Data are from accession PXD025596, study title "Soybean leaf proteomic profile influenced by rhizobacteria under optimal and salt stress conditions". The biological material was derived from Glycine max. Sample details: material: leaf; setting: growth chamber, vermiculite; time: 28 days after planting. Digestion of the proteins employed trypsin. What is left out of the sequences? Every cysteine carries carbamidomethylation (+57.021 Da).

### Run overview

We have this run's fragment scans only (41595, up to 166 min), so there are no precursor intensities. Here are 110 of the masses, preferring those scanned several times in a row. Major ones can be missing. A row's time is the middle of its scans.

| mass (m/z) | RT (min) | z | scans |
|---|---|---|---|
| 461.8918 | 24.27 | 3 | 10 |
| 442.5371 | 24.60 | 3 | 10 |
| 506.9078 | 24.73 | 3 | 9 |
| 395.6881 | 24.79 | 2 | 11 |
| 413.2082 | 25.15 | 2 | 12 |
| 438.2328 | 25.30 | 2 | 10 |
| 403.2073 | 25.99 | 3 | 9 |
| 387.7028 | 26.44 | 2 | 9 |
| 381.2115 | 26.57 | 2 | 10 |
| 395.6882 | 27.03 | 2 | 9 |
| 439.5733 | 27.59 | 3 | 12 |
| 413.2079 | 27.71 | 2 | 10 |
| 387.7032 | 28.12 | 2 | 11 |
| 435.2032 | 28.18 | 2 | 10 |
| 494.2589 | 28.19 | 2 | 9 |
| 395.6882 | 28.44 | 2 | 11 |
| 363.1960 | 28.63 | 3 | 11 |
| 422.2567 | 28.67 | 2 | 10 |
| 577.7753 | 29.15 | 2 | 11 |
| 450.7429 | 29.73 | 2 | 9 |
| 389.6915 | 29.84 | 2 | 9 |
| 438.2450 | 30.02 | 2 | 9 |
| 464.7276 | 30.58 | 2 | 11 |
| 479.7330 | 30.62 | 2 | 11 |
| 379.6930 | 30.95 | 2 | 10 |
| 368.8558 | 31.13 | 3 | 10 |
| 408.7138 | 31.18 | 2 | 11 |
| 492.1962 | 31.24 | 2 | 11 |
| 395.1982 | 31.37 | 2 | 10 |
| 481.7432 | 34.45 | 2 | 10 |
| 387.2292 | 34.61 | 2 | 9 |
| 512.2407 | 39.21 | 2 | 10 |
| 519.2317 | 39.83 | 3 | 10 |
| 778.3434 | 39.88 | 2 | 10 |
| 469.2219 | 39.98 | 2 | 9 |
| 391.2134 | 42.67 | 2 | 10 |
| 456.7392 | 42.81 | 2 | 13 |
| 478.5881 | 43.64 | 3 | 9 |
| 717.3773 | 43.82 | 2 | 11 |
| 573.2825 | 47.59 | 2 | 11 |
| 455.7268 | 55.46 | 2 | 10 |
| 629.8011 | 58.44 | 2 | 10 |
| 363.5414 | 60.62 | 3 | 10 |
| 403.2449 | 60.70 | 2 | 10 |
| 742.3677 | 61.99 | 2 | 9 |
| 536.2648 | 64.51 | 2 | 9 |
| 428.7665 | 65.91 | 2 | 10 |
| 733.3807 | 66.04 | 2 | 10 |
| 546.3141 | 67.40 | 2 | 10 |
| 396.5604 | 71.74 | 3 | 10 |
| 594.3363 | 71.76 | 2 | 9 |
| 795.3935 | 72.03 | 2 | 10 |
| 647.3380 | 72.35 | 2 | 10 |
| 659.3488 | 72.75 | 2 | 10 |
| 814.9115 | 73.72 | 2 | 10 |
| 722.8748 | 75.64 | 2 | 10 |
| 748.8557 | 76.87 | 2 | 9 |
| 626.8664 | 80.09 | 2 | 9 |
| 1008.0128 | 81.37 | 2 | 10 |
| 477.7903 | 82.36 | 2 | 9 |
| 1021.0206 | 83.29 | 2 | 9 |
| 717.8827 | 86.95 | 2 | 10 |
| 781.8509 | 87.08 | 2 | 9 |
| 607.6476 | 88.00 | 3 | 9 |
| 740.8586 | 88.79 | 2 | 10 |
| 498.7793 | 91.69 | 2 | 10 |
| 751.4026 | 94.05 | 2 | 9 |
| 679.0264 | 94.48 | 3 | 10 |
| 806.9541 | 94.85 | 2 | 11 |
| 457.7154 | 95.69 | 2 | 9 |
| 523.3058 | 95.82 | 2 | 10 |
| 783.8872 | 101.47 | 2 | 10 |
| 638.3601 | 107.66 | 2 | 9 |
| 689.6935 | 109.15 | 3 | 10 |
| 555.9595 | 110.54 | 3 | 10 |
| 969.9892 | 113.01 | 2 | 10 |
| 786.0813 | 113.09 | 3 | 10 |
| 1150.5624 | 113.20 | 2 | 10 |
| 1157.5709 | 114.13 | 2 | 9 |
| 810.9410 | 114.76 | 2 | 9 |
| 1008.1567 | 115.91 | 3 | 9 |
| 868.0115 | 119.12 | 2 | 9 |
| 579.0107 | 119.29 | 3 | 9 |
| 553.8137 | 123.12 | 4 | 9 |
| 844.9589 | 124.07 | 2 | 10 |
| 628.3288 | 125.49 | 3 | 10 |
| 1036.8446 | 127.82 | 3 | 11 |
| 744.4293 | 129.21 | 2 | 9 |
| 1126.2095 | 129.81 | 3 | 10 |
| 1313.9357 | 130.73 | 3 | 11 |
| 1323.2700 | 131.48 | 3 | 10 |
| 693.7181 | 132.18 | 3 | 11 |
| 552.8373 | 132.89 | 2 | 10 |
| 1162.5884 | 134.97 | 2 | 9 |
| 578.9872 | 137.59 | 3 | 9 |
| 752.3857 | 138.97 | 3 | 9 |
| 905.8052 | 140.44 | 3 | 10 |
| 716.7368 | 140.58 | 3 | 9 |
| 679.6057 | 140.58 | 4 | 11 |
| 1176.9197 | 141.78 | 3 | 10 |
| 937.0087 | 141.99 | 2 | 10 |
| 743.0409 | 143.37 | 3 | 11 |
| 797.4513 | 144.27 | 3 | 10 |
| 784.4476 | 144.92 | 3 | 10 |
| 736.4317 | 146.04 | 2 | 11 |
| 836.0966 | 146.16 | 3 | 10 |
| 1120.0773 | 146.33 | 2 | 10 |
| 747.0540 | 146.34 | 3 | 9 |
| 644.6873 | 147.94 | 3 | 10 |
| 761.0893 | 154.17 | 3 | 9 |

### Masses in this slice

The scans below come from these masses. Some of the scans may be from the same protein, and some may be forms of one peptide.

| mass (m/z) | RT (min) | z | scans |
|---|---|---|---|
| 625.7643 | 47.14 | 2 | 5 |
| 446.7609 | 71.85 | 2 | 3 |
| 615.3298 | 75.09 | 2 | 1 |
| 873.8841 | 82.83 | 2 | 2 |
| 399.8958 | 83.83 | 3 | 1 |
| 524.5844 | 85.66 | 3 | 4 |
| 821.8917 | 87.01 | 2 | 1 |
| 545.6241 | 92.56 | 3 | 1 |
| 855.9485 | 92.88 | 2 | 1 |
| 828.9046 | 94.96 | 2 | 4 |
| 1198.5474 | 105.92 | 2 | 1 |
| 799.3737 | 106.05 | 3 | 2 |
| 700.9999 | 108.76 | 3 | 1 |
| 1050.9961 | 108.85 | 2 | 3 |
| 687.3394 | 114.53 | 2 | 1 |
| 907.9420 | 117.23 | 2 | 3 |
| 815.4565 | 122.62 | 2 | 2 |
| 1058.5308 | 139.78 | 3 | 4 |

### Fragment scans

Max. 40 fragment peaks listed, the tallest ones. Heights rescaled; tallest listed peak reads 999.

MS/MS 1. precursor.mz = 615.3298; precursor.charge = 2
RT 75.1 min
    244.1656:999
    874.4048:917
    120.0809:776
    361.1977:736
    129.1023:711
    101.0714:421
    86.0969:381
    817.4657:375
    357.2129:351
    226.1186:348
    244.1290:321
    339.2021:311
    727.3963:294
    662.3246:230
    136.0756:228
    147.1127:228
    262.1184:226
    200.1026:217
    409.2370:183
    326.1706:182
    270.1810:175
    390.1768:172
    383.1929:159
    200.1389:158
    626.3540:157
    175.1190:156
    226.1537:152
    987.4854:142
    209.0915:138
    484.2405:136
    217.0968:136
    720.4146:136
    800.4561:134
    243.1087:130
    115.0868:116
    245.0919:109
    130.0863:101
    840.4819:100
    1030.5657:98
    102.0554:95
Annotated peaks:
- y2+, 244.1656
- imm. F, 120.0809
- y1-H2O+, 129.1023
- imm. Q, 101.0714
- imm. L/I, 86.0969
- y7+, 727.3963
- y1+, 147.1127
- b2+, 262.1184
- int PID, 326.1706
- b3+, 390.1768
- int GPID, 383.1929
- y6+, 626.3540
- y2-H2O+, 226.1537
- b2-NH3+, 245.0919
- y1-NH3+, 130.0863
- y8+, 840.4819
Potential peptides:
1. FNQLTGPIDPK [confident]

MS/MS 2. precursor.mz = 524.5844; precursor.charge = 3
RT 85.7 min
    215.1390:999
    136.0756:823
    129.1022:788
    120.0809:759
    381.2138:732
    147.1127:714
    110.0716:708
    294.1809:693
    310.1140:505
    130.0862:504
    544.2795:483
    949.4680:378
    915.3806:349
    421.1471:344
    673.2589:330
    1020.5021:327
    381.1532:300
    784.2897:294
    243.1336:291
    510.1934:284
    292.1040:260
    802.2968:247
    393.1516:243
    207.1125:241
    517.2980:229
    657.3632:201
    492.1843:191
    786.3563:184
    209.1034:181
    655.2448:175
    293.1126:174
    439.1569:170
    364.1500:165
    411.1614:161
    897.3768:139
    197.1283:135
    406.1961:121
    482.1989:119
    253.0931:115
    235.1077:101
Annotated peaks:
- a2+, 215.1390
- imm. Y, 136.0756
- y1-H2O+, 129.1022
- imm. F, 120.0809
- y3+, 381.2138
- y1+, 147.1127
- imm. H, 110.0716
- y2+, 294.1809
- int GDH, 310.1140
- y1-NH3+, 130.0862
- y4+, 544.2795
- y7+, 949.4680
- b8+, 915.3806
- y8+, 1020.5021
- int GDHA, 381.1532
- b2+, 243.1336
- int AY-CO, 207.1125
- y5+, 657.3632
- int HA, 209.1034
- int YE, 293.1126
- int EGDH, 439.1569
- int AYE, 364.1500
- b8-H2O+, 897.3768
- int YEI, 406.1961
- int DH, 253.0931
- int AY, 235.1077
Potential peptides:
1. LEGDHAYEIYSFK [confident]

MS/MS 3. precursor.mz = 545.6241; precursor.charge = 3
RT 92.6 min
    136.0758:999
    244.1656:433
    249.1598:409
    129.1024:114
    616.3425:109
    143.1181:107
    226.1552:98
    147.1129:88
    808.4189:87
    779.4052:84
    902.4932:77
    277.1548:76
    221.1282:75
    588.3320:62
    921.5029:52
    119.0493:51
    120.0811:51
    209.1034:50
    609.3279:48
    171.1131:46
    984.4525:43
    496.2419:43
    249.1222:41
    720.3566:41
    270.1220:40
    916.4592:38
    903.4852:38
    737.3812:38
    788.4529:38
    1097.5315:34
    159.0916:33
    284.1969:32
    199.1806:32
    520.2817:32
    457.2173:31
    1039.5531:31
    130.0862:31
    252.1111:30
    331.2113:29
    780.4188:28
Annotated peaks:
- imm. Y, 136.0758
- y2+, 244.1656
- a2+, 249.1598
- y1-H2O+, 129.1024
- y2-H2O+, 226.1552
- y1+, 147.1129
- y9+, 902.4932
- b2+, 277.1548
- int TF-CO, 221.1282
- y6+, 588.3320
- imm. F, 120.0811
- int AH, 209.1034
- int TF, 249.1222
- y8+, 788.4529
- y10++, 520.2817
- int TFAH, 457.2173
- y10+, 1039.5531
- y1-NH3+, 130.0862
- int HN, 252.1111
Potential peptides:
1. YLTFAHNSLSGSLPK [confident]
Probable second peptide in the scan: GILAQLGYEK, 2+, precursor 546.31. Ions: b2+ 171.1131, b3+ 284.1969, y4+ 496.2419, y5+ 609.3279, y6+ 737.3812, y7+ 808.4189, y8+ 921.5029

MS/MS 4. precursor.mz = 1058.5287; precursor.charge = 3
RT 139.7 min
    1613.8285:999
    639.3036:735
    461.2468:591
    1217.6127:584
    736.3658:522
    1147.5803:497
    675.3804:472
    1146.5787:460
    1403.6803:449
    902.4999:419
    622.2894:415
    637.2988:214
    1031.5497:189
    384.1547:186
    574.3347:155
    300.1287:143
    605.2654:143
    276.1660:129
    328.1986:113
Annotated peaks:
- y15+, 1613.8285
- b6+, 639.3036
- y4+, 461.2468
- y12+, 1217.6127
- b7+, 736.3658
- y11+ iso1, 1147.5803
- y6+, 675.3804
- y11+, 1146.5787
- y13+, 1403.6803
- y9+, 902.4999
- b6-NH3+, 622.2894
- int PGVGYY, 637.2988
- y10+, 1031.5497
- int GYY, 384.1547
- y5+, 574.3347
- b3+, 300.1287
- y2+, 276.1660
Potential peptides:
1. QGNPLEPGVGYYVWPLWADEGGLTLGQTR [probable]

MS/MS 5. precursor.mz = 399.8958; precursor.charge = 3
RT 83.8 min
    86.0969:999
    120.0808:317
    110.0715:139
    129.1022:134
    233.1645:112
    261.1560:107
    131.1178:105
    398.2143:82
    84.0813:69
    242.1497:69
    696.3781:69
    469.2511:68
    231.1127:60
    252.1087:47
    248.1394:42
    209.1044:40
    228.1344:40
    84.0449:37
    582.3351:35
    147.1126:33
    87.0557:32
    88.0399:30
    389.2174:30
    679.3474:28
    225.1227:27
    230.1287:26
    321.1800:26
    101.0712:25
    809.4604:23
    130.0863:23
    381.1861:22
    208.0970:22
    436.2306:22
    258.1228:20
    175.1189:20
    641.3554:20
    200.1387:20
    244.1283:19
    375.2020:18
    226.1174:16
Annotated peaks:
- imm. L/I, 86.0969
- imm. F, 120.0808
- imm. H, 110.0715
- y1-H2O+, 129.1022
- y2+, 261.1560
- y3+, 398.2143
- imm. K-NH3, 84.0813
- b2+, 242.1497
- y6+, 696.3781
- y4+, 469.2511
- int HN, 252.1087
- int AH, 209.1044
- int LN, 228.1344
- imm. Q-NH3, 84.0449
- y5+, 582.3351
- y1+, 147.1126
- imm. N, 87.0557
- b3+, 389.2174
- y6-NH3+, 679.3474
- b2-NH3+, 225.1227
- imm. Q, 101.0712
- y7+, 809.4604
- y1-NH3+, 130.0863
- y3-NH3+, 381.1861
- int NLAH, 436.2306
- int LN-CO, 200.1387
- y2-NH3+, 244.1283
- int FLN, 375.2020
Potential peptides:
1. IQFLNLAHNK [confident]

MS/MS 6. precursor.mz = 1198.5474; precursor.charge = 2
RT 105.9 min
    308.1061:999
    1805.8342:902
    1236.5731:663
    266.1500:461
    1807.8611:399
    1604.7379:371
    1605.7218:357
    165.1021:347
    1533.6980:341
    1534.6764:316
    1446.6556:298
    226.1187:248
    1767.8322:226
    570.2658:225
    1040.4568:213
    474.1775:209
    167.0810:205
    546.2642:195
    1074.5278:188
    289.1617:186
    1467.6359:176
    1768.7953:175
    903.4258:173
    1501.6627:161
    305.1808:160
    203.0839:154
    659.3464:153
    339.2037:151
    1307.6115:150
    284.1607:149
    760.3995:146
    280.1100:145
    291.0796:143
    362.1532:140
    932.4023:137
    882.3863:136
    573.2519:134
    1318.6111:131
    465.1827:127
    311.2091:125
Annotated peaks:
- b2+, 308.1061
- y18+, 1805.8342
- y12+, 1236.5731
- int PSV-H2O, 266.1500
- int PGA, 226.1187
- y11++, 570.2658
- y10+, 1040.4568
- b4-H2O+, 474.1775
- y14+, 1467.6359
- y18++, 903.4258
- y3+, 305.1808
- int PGAL, 339.2037
- y13+, 1307.6115
- int PSV, 284.1607
- a2+, 280.1100
- y8+, 882.3863
- b5-H2O+, 573.2519
Potential peptides:
1. FCPSVPGALCAPVGTFEDADGTK [probable]
Probable second peptide in the scan: MAFDYYASGAEDQWTLQENR, 2+, precursor 1198.02. Ions: b2+ 203.0839, y2+ 289.1617, b4+ 465.1827, y4+ 546.2642, y5+ 659.3464, y6+ 760.3995, y8+ 1074.5278, y12+ 1446.6556, y13+ 1533.6980, y14+ 1604.7379

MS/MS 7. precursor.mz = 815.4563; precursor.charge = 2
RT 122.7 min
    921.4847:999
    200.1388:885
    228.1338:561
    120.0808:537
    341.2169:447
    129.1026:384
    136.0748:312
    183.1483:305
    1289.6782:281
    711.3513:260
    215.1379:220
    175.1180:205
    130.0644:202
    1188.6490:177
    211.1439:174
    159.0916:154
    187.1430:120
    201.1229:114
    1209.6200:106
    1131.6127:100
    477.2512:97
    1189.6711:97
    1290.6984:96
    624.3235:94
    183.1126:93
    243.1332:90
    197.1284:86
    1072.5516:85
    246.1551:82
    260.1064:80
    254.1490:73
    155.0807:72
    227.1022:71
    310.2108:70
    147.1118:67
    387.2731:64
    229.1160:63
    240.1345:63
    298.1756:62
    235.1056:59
Annotated peaks:
- y8+, 921.4847
- a2+, 200.1388
- b2+, 228.1338
- imm. F, 120.0808
- b3+, 341.2169
- y1-H2O+, 129.1026
- int PI-CO, 183.1483
- y12+, 1289.6782
- y6+, 711.3513
- int LT, 215.1379
- y11+, 1188.6490
- int PI, 211.1439
- int LT-CO, 187.1430
- int LS, 201.1229
- y10+, 1131.6127
- y4+, 477.2512
- y5+, 624.3235
- int LS-H2O, 183.1126
- int LT-H2O, 197.1284
- int GP, 155.0807
- y1+, 147.1118
- int PLS, 298.1756
- int SF, 235.1056
Potential peptides:
1. NLLTGPIPLSFGCLK [confident]

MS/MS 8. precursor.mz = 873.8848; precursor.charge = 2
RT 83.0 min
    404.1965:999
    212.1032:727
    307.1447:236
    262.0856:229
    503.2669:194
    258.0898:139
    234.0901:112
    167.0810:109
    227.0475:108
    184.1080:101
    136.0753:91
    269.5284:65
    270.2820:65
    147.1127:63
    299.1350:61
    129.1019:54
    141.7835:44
Annotated peaks:
- y3+, 404.1965
- int PN, 212.1032
- y2+, 307.1447
- b2+, 262.0856
- y4+, 503.2669
- int CP, 258.0898
- a2+, 234.0901
- int PN-CO, 184.1080
- imm. Y, 136.0753
- y1+, 147.1127
- int PNS, 299.1350
- y1-H2O+, 129.1019
Potential peptides:
1. TCPNPNSFYYVPCK [probable]

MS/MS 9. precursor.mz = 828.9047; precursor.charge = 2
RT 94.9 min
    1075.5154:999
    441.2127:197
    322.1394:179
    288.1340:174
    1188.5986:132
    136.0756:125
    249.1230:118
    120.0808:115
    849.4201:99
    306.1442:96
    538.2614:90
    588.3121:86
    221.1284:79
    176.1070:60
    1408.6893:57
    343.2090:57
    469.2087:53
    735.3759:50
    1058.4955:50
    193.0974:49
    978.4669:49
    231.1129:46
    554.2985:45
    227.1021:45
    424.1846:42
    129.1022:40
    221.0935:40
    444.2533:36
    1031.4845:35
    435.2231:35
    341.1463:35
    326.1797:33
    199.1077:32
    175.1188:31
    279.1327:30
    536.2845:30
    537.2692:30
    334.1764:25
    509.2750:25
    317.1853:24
Annotated peaks:
- y10+, 1075.5154
- a4+, 441.2127
- int TGY, 322.1394
- b3-H2O+, 288.1340
- y11+, 1188.5986
- imm. Y, 136.0756
- b2+, 249.1230
- imm. F, 120.0808
- y8+, 849.4201
- b3+, 306.1442
- y10++, 538.2614
- y6+, 588.3121
- a2+, 221.1284
- y13+, 1408.6893
- y3+, 343.2090
- b4+, 469.2087
- y7+, 735.3759
- y10-NH3+, 1058.4955
- int GY-CO, 193.0974
- y9+, 978.4669
- b2-H2O+, 231.1129
- int PE, 227.1021
- int GY, 221.0935
- y4+, 444.2533
- int TGYL, 435.2231
- int PEN, 341.1463
- y3-NH3+, 326.1797
- int TP, 199.1077
- y1+, 175.1188
- int GYL, 334.1764
Potential peptides:
1. FTGYLPENFGSTPAR [confident]

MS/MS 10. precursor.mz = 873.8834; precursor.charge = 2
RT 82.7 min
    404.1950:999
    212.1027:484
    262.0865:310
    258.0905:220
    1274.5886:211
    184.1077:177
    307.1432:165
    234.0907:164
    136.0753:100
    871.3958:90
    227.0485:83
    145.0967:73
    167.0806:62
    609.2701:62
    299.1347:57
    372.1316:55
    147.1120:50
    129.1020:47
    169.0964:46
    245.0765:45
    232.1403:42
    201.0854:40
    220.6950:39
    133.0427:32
Same precursor as scan 8 and at about the same time. Shared peaks include scan 8's b2+, y1+, y2+ and y3+.
Annotated peaks:
- y3+, 404.1950
- int PN, 212.1027
- b2+, 262.0865
- int CP, 258.0905
- y10+, 1274.5886
- int PN-CO, 184.1077
- y2+, 307.1432
- a2+, 234.0907
- imm. Y, 136.0753
- int PNSFY, 609.2701
- int PNS, 299.1347
- int CPN, 372.1316
- y1+, 147.1120
- y1-H2O+, 129.1020
- imm. C(cam), 133.0427
Potential peptides:
1. TCPNPNSFYYVPCK [probable]

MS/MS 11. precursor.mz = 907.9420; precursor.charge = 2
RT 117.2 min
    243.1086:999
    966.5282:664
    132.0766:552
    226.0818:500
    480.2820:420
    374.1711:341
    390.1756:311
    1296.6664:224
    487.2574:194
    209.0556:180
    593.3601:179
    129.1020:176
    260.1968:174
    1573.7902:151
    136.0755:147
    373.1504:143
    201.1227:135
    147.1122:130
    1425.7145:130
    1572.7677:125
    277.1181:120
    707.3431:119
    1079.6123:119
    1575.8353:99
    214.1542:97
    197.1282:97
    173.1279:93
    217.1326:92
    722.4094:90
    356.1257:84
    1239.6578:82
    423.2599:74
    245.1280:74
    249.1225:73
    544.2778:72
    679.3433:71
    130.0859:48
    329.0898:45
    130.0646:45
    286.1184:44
Annotated peaks:
- b2+, 243.1086
- y8+, 966.5282
- b2-NH3+, 226.0818
- y4+, 480.2820
- int PFE, 374.1711
- b3+, 390.1756
- y11+, 1296.6664
- int LPFE, 487.2574
- y5+, 593.3601
- y1-H2O+, 129.1020
- y2+, 260.1968
- imm. Y, 136.0755
- b3-NH3+, 373.1504
- y1+, 147.1122
- y12+, 1425.7145
- y13+, 1572.7677
- int FE, 277.1181
- int PFEIGY, 707.3431
- y9+, 1079.6123
- int PF-CO, 217.1326
- y6+, 722.4094
- y10+, 1239.6578
- y3+, 423.2599
- int PF, 245.1280
- int FE-CO, 249.1225
- int PFEIG, 544.2778
- y1-NH3+, 130.0859
Potential peptides:
1. NQFEGCLPFEIGYLK [confident]

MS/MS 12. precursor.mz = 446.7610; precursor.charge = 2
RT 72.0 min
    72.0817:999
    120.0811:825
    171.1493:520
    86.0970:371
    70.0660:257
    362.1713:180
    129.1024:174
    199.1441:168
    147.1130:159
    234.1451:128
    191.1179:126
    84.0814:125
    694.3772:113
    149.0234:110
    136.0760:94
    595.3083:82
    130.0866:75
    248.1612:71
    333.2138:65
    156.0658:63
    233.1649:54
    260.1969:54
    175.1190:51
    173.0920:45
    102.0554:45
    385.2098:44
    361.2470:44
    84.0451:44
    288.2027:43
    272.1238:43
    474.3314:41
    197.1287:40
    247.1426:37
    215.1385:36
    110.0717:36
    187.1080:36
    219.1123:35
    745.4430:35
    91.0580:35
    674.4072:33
Annotated peaks:
- imm. V, 72.0817
- imm. F, 120.0811
- a2+, 171.1493
- int VFD, 362.1713
- y1-H2O+, 129.1024
- b2+, 199.1441
- y1+, 147.1130
- y2+, 234.1451
- imm. K-NH3, 84.0814
- y6+, 694.3772
- y5+, 595.3083
- y1-NH3+, 130.0866
- y3+, 333.2138
- int VF, 247.1426
- int VS, 187.1080
Potential peptides:
1. VVVFDVSK [confident]

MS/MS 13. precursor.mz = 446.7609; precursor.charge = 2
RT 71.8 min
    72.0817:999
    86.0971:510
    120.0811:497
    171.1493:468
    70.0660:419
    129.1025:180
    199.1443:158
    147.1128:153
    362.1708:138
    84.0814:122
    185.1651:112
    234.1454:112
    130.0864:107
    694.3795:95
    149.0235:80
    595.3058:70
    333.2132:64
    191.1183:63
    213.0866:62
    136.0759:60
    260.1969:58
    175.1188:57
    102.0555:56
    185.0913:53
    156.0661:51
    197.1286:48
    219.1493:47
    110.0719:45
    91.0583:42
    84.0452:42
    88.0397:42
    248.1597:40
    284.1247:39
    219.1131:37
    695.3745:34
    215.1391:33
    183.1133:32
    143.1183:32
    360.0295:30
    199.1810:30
The same precursor as scan 12 and at about the same time. Recurring here: scan 12's b2+, y1+, y2+, y3+, y5+ and y6+.
Annotated peaks:
- imm. V, 72.0817
- imm. F, 120.0811
- a2+, 171.1493
- y1-H2O+, 129.1025
- b2+, 199.1443
- y1+, 147.1128
- int VFD, 362.1708
- imm. K-NH3, 84.0814
- y2+, 234.1454
- y1-NH3+, 130.0864
- y6+, 694.3795
- y5+, 595.3058
- y3+, 333.2132
- imm. D, 88.0397
Potential peptides:
1. VVVFDVSK [confident]

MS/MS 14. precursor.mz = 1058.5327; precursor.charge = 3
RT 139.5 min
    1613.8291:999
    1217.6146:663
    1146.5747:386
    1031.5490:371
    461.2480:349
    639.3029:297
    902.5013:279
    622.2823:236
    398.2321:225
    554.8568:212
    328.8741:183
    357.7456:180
Same precursor as scan 4 and at about the same time. Recurring here: that scan's b6+, y4+, y9+, y10+, y11+, y12+ and y15+.
Annotated peaks:
- y15+, 1613.8291
- y12+, 1217.6146
- y11+, 1146.5747
- y10+, 1031.5490
- y4+, 461.2480
- b6+, 639.3029
- y9+, 902.5013
- b6-NH3+, 622.2823
Potential peptides:
1. QGNPLEPGVGYYVWPLWADEGGLTLGQTR [probable]

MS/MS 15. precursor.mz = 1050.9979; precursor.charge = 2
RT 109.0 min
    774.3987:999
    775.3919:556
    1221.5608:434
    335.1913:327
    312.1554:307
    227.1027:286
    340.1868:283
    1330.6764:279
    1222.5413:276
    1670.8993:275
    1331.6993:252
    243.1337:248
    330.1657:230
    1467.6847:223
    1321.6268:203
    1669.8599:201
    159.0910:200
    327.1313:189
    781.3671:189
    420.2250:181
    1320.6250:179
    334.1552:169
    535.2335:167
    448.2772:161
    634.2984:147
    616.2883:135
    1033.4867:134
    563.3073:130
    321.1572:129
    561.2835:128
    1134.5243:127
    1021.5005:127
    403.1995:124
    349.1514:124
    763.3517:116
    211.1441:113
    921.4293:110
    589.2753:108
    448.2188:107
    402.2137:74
Annotated peaks:
- y7+, 774.3987
- y12+, 1221.5608
- y3+, 335.1913
- int DIT-H2O, 312.1554
- int DIT, 330.1657
- y14+, 1467.6847
- y13+ iso1, 1321.6268
- imm. W, 159.0910
- int DPN, 327.1313
- b7+, 781.3671
- a5+, 420.2250
- y13+, 1320.6250
- int FW, 334.1552
- y4+, 448.2772
- b6+, 634.2984
- b6-H2O+, 616.2883
- y10+, 1033.4867
- y5+, 563.3073
- y11+, 1134.5243
- int GSGF, 349.1514
- b7-H2O+, 763.3517
- b5+, 448.2188
Potential peptides:
1. VGSGFWFVSTSGDPNDITSK [confident]

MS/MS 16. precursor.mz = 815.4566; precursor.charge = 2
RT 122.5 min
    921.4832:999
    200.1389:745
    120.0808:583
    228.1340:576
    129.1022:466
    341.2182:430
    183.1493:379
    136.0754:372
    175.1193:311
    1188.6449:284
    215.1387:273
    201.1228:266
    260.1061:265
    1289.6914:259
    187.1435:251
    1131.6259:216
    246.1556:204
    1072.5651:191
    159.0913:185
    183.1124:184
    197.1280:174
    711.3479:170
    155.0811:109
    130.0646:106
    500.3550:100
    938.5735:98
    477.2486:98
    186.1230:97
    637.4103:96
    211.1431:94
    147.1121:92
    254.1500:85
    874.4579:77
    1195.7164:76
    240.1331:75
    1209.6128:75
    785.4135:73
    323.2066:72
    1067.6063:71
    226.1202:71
The same precursor as scan 7 and at about the same time. The peaks in common include scan 7's b3+, y1+, y4+, y6+, y8+, y10+, y11+ and y12+.
Annotated peaks:
- y8+, 921.4832
- a2+, 200.1389
- imm. F, 120.0808
- b2+, 228.1340
- y1-H2O+, 129.1022
- b3+, 341.2182
- int PI-CO, 183.1493
- y11+, 1188.6449
- int LT, 215.1387
- int LS, 201.1228
- y12+, 1289.6914
- int LT-CO, 187.1435
- y10+, 1131.6259
- int LS-H2O, 183.1124
- int LT-H2O, 197.1280
- y6+, 711.3479
- int GP, 155.0811
- y4+, 477.2486
- int PI, 211.1431
- y1+, 147.1121
- b3-H2O+, 323.2066
Potential peptides:
1. NLLTGPIPLSFGCLK [confident]

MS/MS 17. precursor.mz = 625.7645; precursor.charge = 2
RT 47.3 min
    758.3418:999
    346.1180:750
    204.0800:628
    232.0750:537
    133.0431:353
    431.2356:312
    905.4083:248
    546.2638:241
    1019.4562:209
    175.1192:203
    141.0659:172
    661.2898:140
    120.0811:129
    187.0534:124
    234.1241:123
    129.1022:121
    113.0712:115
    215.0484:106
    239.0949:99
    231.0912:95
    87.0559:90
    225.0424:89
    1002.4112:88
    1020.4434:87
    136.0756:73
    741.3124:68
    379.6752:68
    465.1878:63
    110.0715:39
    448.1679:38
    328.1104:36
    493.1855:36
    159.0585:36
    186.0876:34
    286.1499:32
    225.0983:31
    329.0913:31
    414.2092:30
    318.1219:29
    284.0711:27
Annotated peaks:
- y6+, 758.3418
- b3+, 346.1180
- a2+, 204.0800
- b2+, 232.0750
- a1+, 133.0431
- y3+, 431.2356
- y7+, 905.4083
- y4+, 546.2638
- y8+, 1019.4562
- y1+, 175.1192
- y5+, 661.2898
- imm. F, 120.0811
- imm. N, 87.0559
- y6-NH3+, 741.3124
- y6++, 379.6752
- a4+, 465.1878
- b3-H2O+, 328.1104
- b4+, 493.1855
- int AN, 186.0876
- y2-NH3+, 286.1499
- b3-NH3+, 329.0913
- y3-NH3+, 414.2092
- a3+, 318.1219
Potential peptides:
1. CANFPDDQQR [confident]

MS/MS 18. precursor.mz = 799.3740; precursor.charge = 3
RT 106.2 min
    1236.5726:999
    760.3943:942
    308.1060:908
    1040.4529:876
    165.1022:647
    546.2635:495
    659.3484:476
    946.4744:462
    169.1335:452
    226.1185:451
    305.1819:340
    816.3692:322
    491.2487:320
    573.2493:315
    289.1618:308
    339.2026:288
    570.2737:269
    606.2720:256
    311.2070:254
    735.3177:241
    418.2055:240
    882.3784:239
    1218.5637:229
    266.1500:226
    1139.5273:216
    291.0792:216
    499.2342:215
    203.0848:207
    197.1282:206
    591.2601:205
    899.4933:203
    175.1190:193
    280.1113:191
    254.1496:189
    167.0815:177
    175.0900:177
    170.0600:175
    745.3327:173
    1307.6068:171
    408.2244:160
Same neutral mass as scan 6, at another charge and at about the same time. Shared peaks include scan 6's b2+, y3+, y8+, y10+, y12+ and y13+.
Annotated peaks:
- y12+, 1236.5726
- b2+, 308.1060
- y10+, 1040.4529
- int VP-CO, 169.1335
- int PGA, 226.1185
- y3+, 305.1819
- b8+, 816.3692
- y5+, 491.2487
- b5-H2O+, 573.2493
- int PGAL, 339.2026
- int PGALCA, 570.2737
- y6+, 606.2720
- y7+, 735.3177
- y8+, 882.3784
- y12-H2O+, 1218.5637
- y11+, 1139.5273
- int PGALC, 499.2342
- int VP, 197.1282
- b5+, 591.2601
- a2+, 280.1113
- int VPG, 254.1496
- b7+, 745.3327
- y13+, 1307.6068
Potential peptides:
1. FCPSVPGALCAPVGTFEDADGTK [probable]
Probable second peptide in the scan: MAFDYYASGAEDQWTLQENR, 3+, precursor 799.01. Ions: y1+ 175.1190, b2+ 203.0848, y2+ 289.1618, y3+ 418.2055, y4+ 546.2635, y5+ 659.3484, y6+ 760.3943, y7+ 946.4744

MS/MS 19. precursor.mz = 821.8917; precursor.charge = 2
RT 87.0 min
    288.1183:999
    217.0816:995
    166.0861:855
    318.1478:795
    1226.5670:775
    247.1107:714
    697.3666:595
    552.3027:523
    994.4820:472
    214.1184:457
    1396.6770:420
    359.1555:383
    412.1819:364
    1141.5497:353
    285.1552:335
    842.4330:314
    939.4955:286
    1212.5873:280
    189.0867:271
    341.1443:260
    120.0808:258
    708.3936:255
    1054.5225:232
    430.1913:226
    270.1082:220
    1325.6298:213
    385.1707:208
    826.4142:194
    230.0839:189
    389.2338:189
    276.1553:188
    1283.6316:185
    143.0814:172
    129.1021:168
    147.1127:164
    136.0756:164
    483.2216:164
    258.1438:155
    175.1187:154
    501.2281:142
Annotated peaks:
- b3+, 318.1478
- y10+, 1226.5670
- b2+, 247.1107
- y5+, 697.3666
- y12+, 1396.6770
- y7+, 939.4955
- y8+, 1054.5225
- y11+, 1325.6298
- y6+, 826.4142
- imm. Y, 136.0756
- y1+, 175.1187
Potential peptides:
1. VM[Oxidation]AVGDDIEPYYVR [confident]
Probable second peptide in the scan: SEAAAAFGNDGVYLEK, 2+, precursor 821.39. Ions: y1+ 147.1127, b2+ 217.0816, y2+ 276.1553, b3+ 288.1183, b4+ 359.1555, b5+ 430.1913, b6+ 501.2281, y4+ 552.3027, y6+ 708.3936, y9+ 994.4820, y10+ 1141.5497, y11+ 1212.5873, y12+ 1283.6316

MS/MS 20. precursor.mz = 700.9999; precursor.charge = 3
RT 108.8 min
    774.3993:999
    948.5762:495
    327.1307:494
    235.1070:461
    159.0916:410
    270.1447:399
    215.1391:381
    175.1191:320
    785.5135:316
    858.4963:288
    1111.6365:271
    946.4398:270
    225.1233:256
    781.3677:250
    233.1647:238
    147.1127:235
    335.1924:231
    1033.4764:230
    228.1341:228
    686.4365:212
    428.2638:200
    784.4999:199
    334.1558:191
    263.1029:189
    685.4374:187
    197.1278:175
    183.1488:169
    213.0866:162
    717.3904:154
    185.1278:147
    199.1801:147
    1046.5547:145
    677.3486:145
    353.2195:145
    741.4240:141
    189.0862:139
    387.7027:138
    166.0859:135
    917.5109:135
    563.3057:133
The same neutral mass as scan 15, at another charge and at about the same time. Shared peaks include that scan's b7+, y3+, y5+, y7+ and y10+.
Annotated peaks:
- y7+, 774.3993
- int DPN, 327.1307
- y9+, 946.4398
- b7+, 781.3677
- y1+, 147.1127
- y3+, 335.1924
- y10+, 1033.4764
- y6+, 677.3486
- y7++, 387.7027
- y5+, 563.3057
Potential peptides:
1. VGSGFWFVSTSGDPNDITSK [probable]

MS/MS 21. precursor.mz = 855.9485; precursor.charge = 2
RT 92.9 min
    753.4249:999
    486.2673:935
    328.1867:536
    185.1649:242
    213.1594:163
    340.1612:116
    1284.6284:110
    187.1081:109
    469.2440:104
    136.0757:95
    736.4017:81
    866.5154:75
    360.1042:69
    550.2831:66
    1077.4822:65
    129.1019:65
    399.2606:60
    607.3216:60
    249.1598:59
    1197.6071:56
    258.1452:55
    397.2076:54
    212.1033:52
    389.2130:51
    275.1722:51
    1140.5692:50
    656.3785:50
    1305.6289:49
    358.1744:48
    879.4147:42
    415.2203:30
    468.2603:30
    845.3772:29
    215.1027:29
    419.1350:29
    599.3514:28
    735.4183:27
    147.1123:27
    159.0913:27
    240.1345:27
Annotated peaks:
- y7+, 753.4249
- y4+, 486.2673
- b3+, 328.1867
- a2+, 185.1649
- b2+, 213.1594
- int PNQ, 340.1612
- y12+, 1284.6284
- int VS, 187.1081
- y4-NH3+, 469.2440
- y7-NH3+, 736.4017
- y8+, 866.5154
- y1-H2O+, 129.1019
- int PGLPNQ, 607.3216
- y11+, 1197.6071
- y2-NH3+, 258.1452
- int PN, 212.1033
- y3+, 389.2130
- y2+, 275.1722
- y10+, 1140.5692
- y6+, 656.3785
- b13-NH3+, 1305.6289
- int VSGN, 358.1744
- int LDVS, 415.2203
- b8+, 845.3772
- int DV, 215.1027
- int SGNC, 419.1350
- y5+, 599.3514
- y1+, 147.1123
Potential peptides:
1. VLDVSGNCIPGLPNQK [confident]

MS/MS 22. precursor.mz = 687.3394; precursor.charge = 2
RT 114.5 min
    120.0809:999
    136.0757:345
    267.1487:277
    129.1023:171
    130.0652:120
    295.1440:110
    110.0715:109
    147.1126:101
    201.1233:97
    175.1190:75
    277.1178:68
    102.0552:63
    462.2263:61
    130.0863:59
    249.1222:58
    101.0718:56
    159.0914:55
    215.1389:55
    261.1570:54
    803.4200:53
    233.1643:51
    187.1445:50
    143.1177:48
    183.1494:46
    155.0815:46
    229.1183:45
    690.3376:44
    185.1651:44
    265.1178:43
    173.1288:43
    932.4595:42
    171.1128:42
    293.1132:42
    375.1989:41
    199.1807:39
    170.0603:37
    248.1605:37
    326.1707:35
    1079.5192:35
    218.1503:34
Annotated peaks:
- imm. F, 120.0809
- a2+, 267.1487
- y1-H2O+, 129.1023
- b2+, 295.1440
- y1+, 147.1126
- int LS, 201.1233
- int FE, 277.1178
- imm. E, 102.0552
- y4+, 462.2263
- y1-NH3+, 130.0863
- int FE-CO, 249.1222
- y2+, 261.1570
- y7+, 803.4200
- int LD, 229.1183
- y6+, 690.3376
- int LS-CO, 173.1288
- y8+, 932.4595
- y3+, 375.1989
- y9+, 1079.5192
Potential peptides:
1. FFFELDLSNNK [confident]

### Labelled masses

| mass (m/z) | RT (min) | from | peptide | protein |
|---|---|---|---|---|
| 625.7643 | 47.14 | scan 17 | CANFPDDQQR | Leucine-rich repeat-containing N-terminal plant-type domain-containing protein (I1KM30) |
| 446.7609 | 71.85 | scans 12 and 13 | VVVFDVSK | a variant or close relative of Leucine-rich repeat-containing N-terminal plant-type domain-containing protein (I1KM30) |
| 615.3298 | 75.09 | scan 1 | FNQLTGPIDPK | Leucine-rich repeat-containing N-terminal plant-type domain-containing protein (I1KM30) |
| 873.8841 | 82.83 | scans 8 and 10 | TCPNPNSFYYVPCK | Leucine-rich repeat-containing N-terminal plant-type domain-containing protein (I1KM30) |
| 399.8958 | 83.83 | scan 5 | IQFLNLAHNK | Leucine-rich repeat-containing N-terminal plant-type domain-containing protein (I1KM30) |
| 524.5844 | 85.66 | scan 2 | LEGDHAYEIYSFK | KTI-3 |
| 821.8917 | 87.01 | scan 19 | VM[Oxidation]AVGDDIEPYYVR | KTI-3 |
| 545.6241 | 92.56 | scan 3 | YLTFAHNSLSGSLPK | Leucine-rich repeat-containing N-terminal plant-type domain-containing protein (I1KM30) |
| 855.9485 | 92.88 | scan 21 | VLDVSGNCIPGLPNQK | Leucine-rich repeat-containing N-terminal plant-type domain-containing protein (I1KM30) |
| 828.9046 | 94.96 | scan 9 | FTGYLPENFGSTPAR | Leucine-rich repeat-containing N-terminal plant-type domain-containing protein (I1KM30) |
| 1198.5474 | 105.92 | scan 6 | FCPSVPGALCAPVGTFEDADGTK | KTI-3 |
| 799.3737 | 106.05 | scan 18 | FCPSVPGALCAPVGTFEDADGTK | KTI-3 |
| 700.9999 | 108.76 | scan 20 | VGSGFWFVSTSGDPNDITSK | KTI-3 |
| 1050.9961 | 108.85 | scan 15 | VGSGFWFVSTSGDPNDITSK | KTI-3 |
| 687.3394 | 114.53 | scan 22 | FFFELDLSNNK | Leucine-rich repeat-containing N-terminal plant-type domain-containing protein (I1KM30) |
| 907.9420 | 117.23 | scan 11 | NQFEGCLPFEIGYLK | Leucine-rich repeat-containing N-terminal plant-type domain-containing protein (I1KM30) |
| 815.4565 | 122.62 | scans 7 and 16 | NLLTGPIPLSFGCLK | Leucine-rich repeat-containing N-terminal plant-type domain-containing protein (I1KM30) |
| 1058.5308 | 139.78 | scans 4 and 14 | QGNPLEPGVGYYVWPLWADEGGLTLGQTR | KTI-3 |

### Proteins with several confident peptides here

- Scans 1, 3, 5, 7, 8, 9, 10, 11, 12, 13, 16, 17, 21 and 22: 11 peptides of Leucine-rich repeat-containing N-terminal plant-type domain-containing protein (LOC100781948, I1KM30) or of its close relatives.
- Scans 2, 4, 6, 14, 15, 18, 19 and 20: 5 peptides of Putative Kunitz trypsin protease inhibitor (KTI-3, B1ACD3). These scans cover residues 38-66, 122-141 and 147-196 of its 214 residues.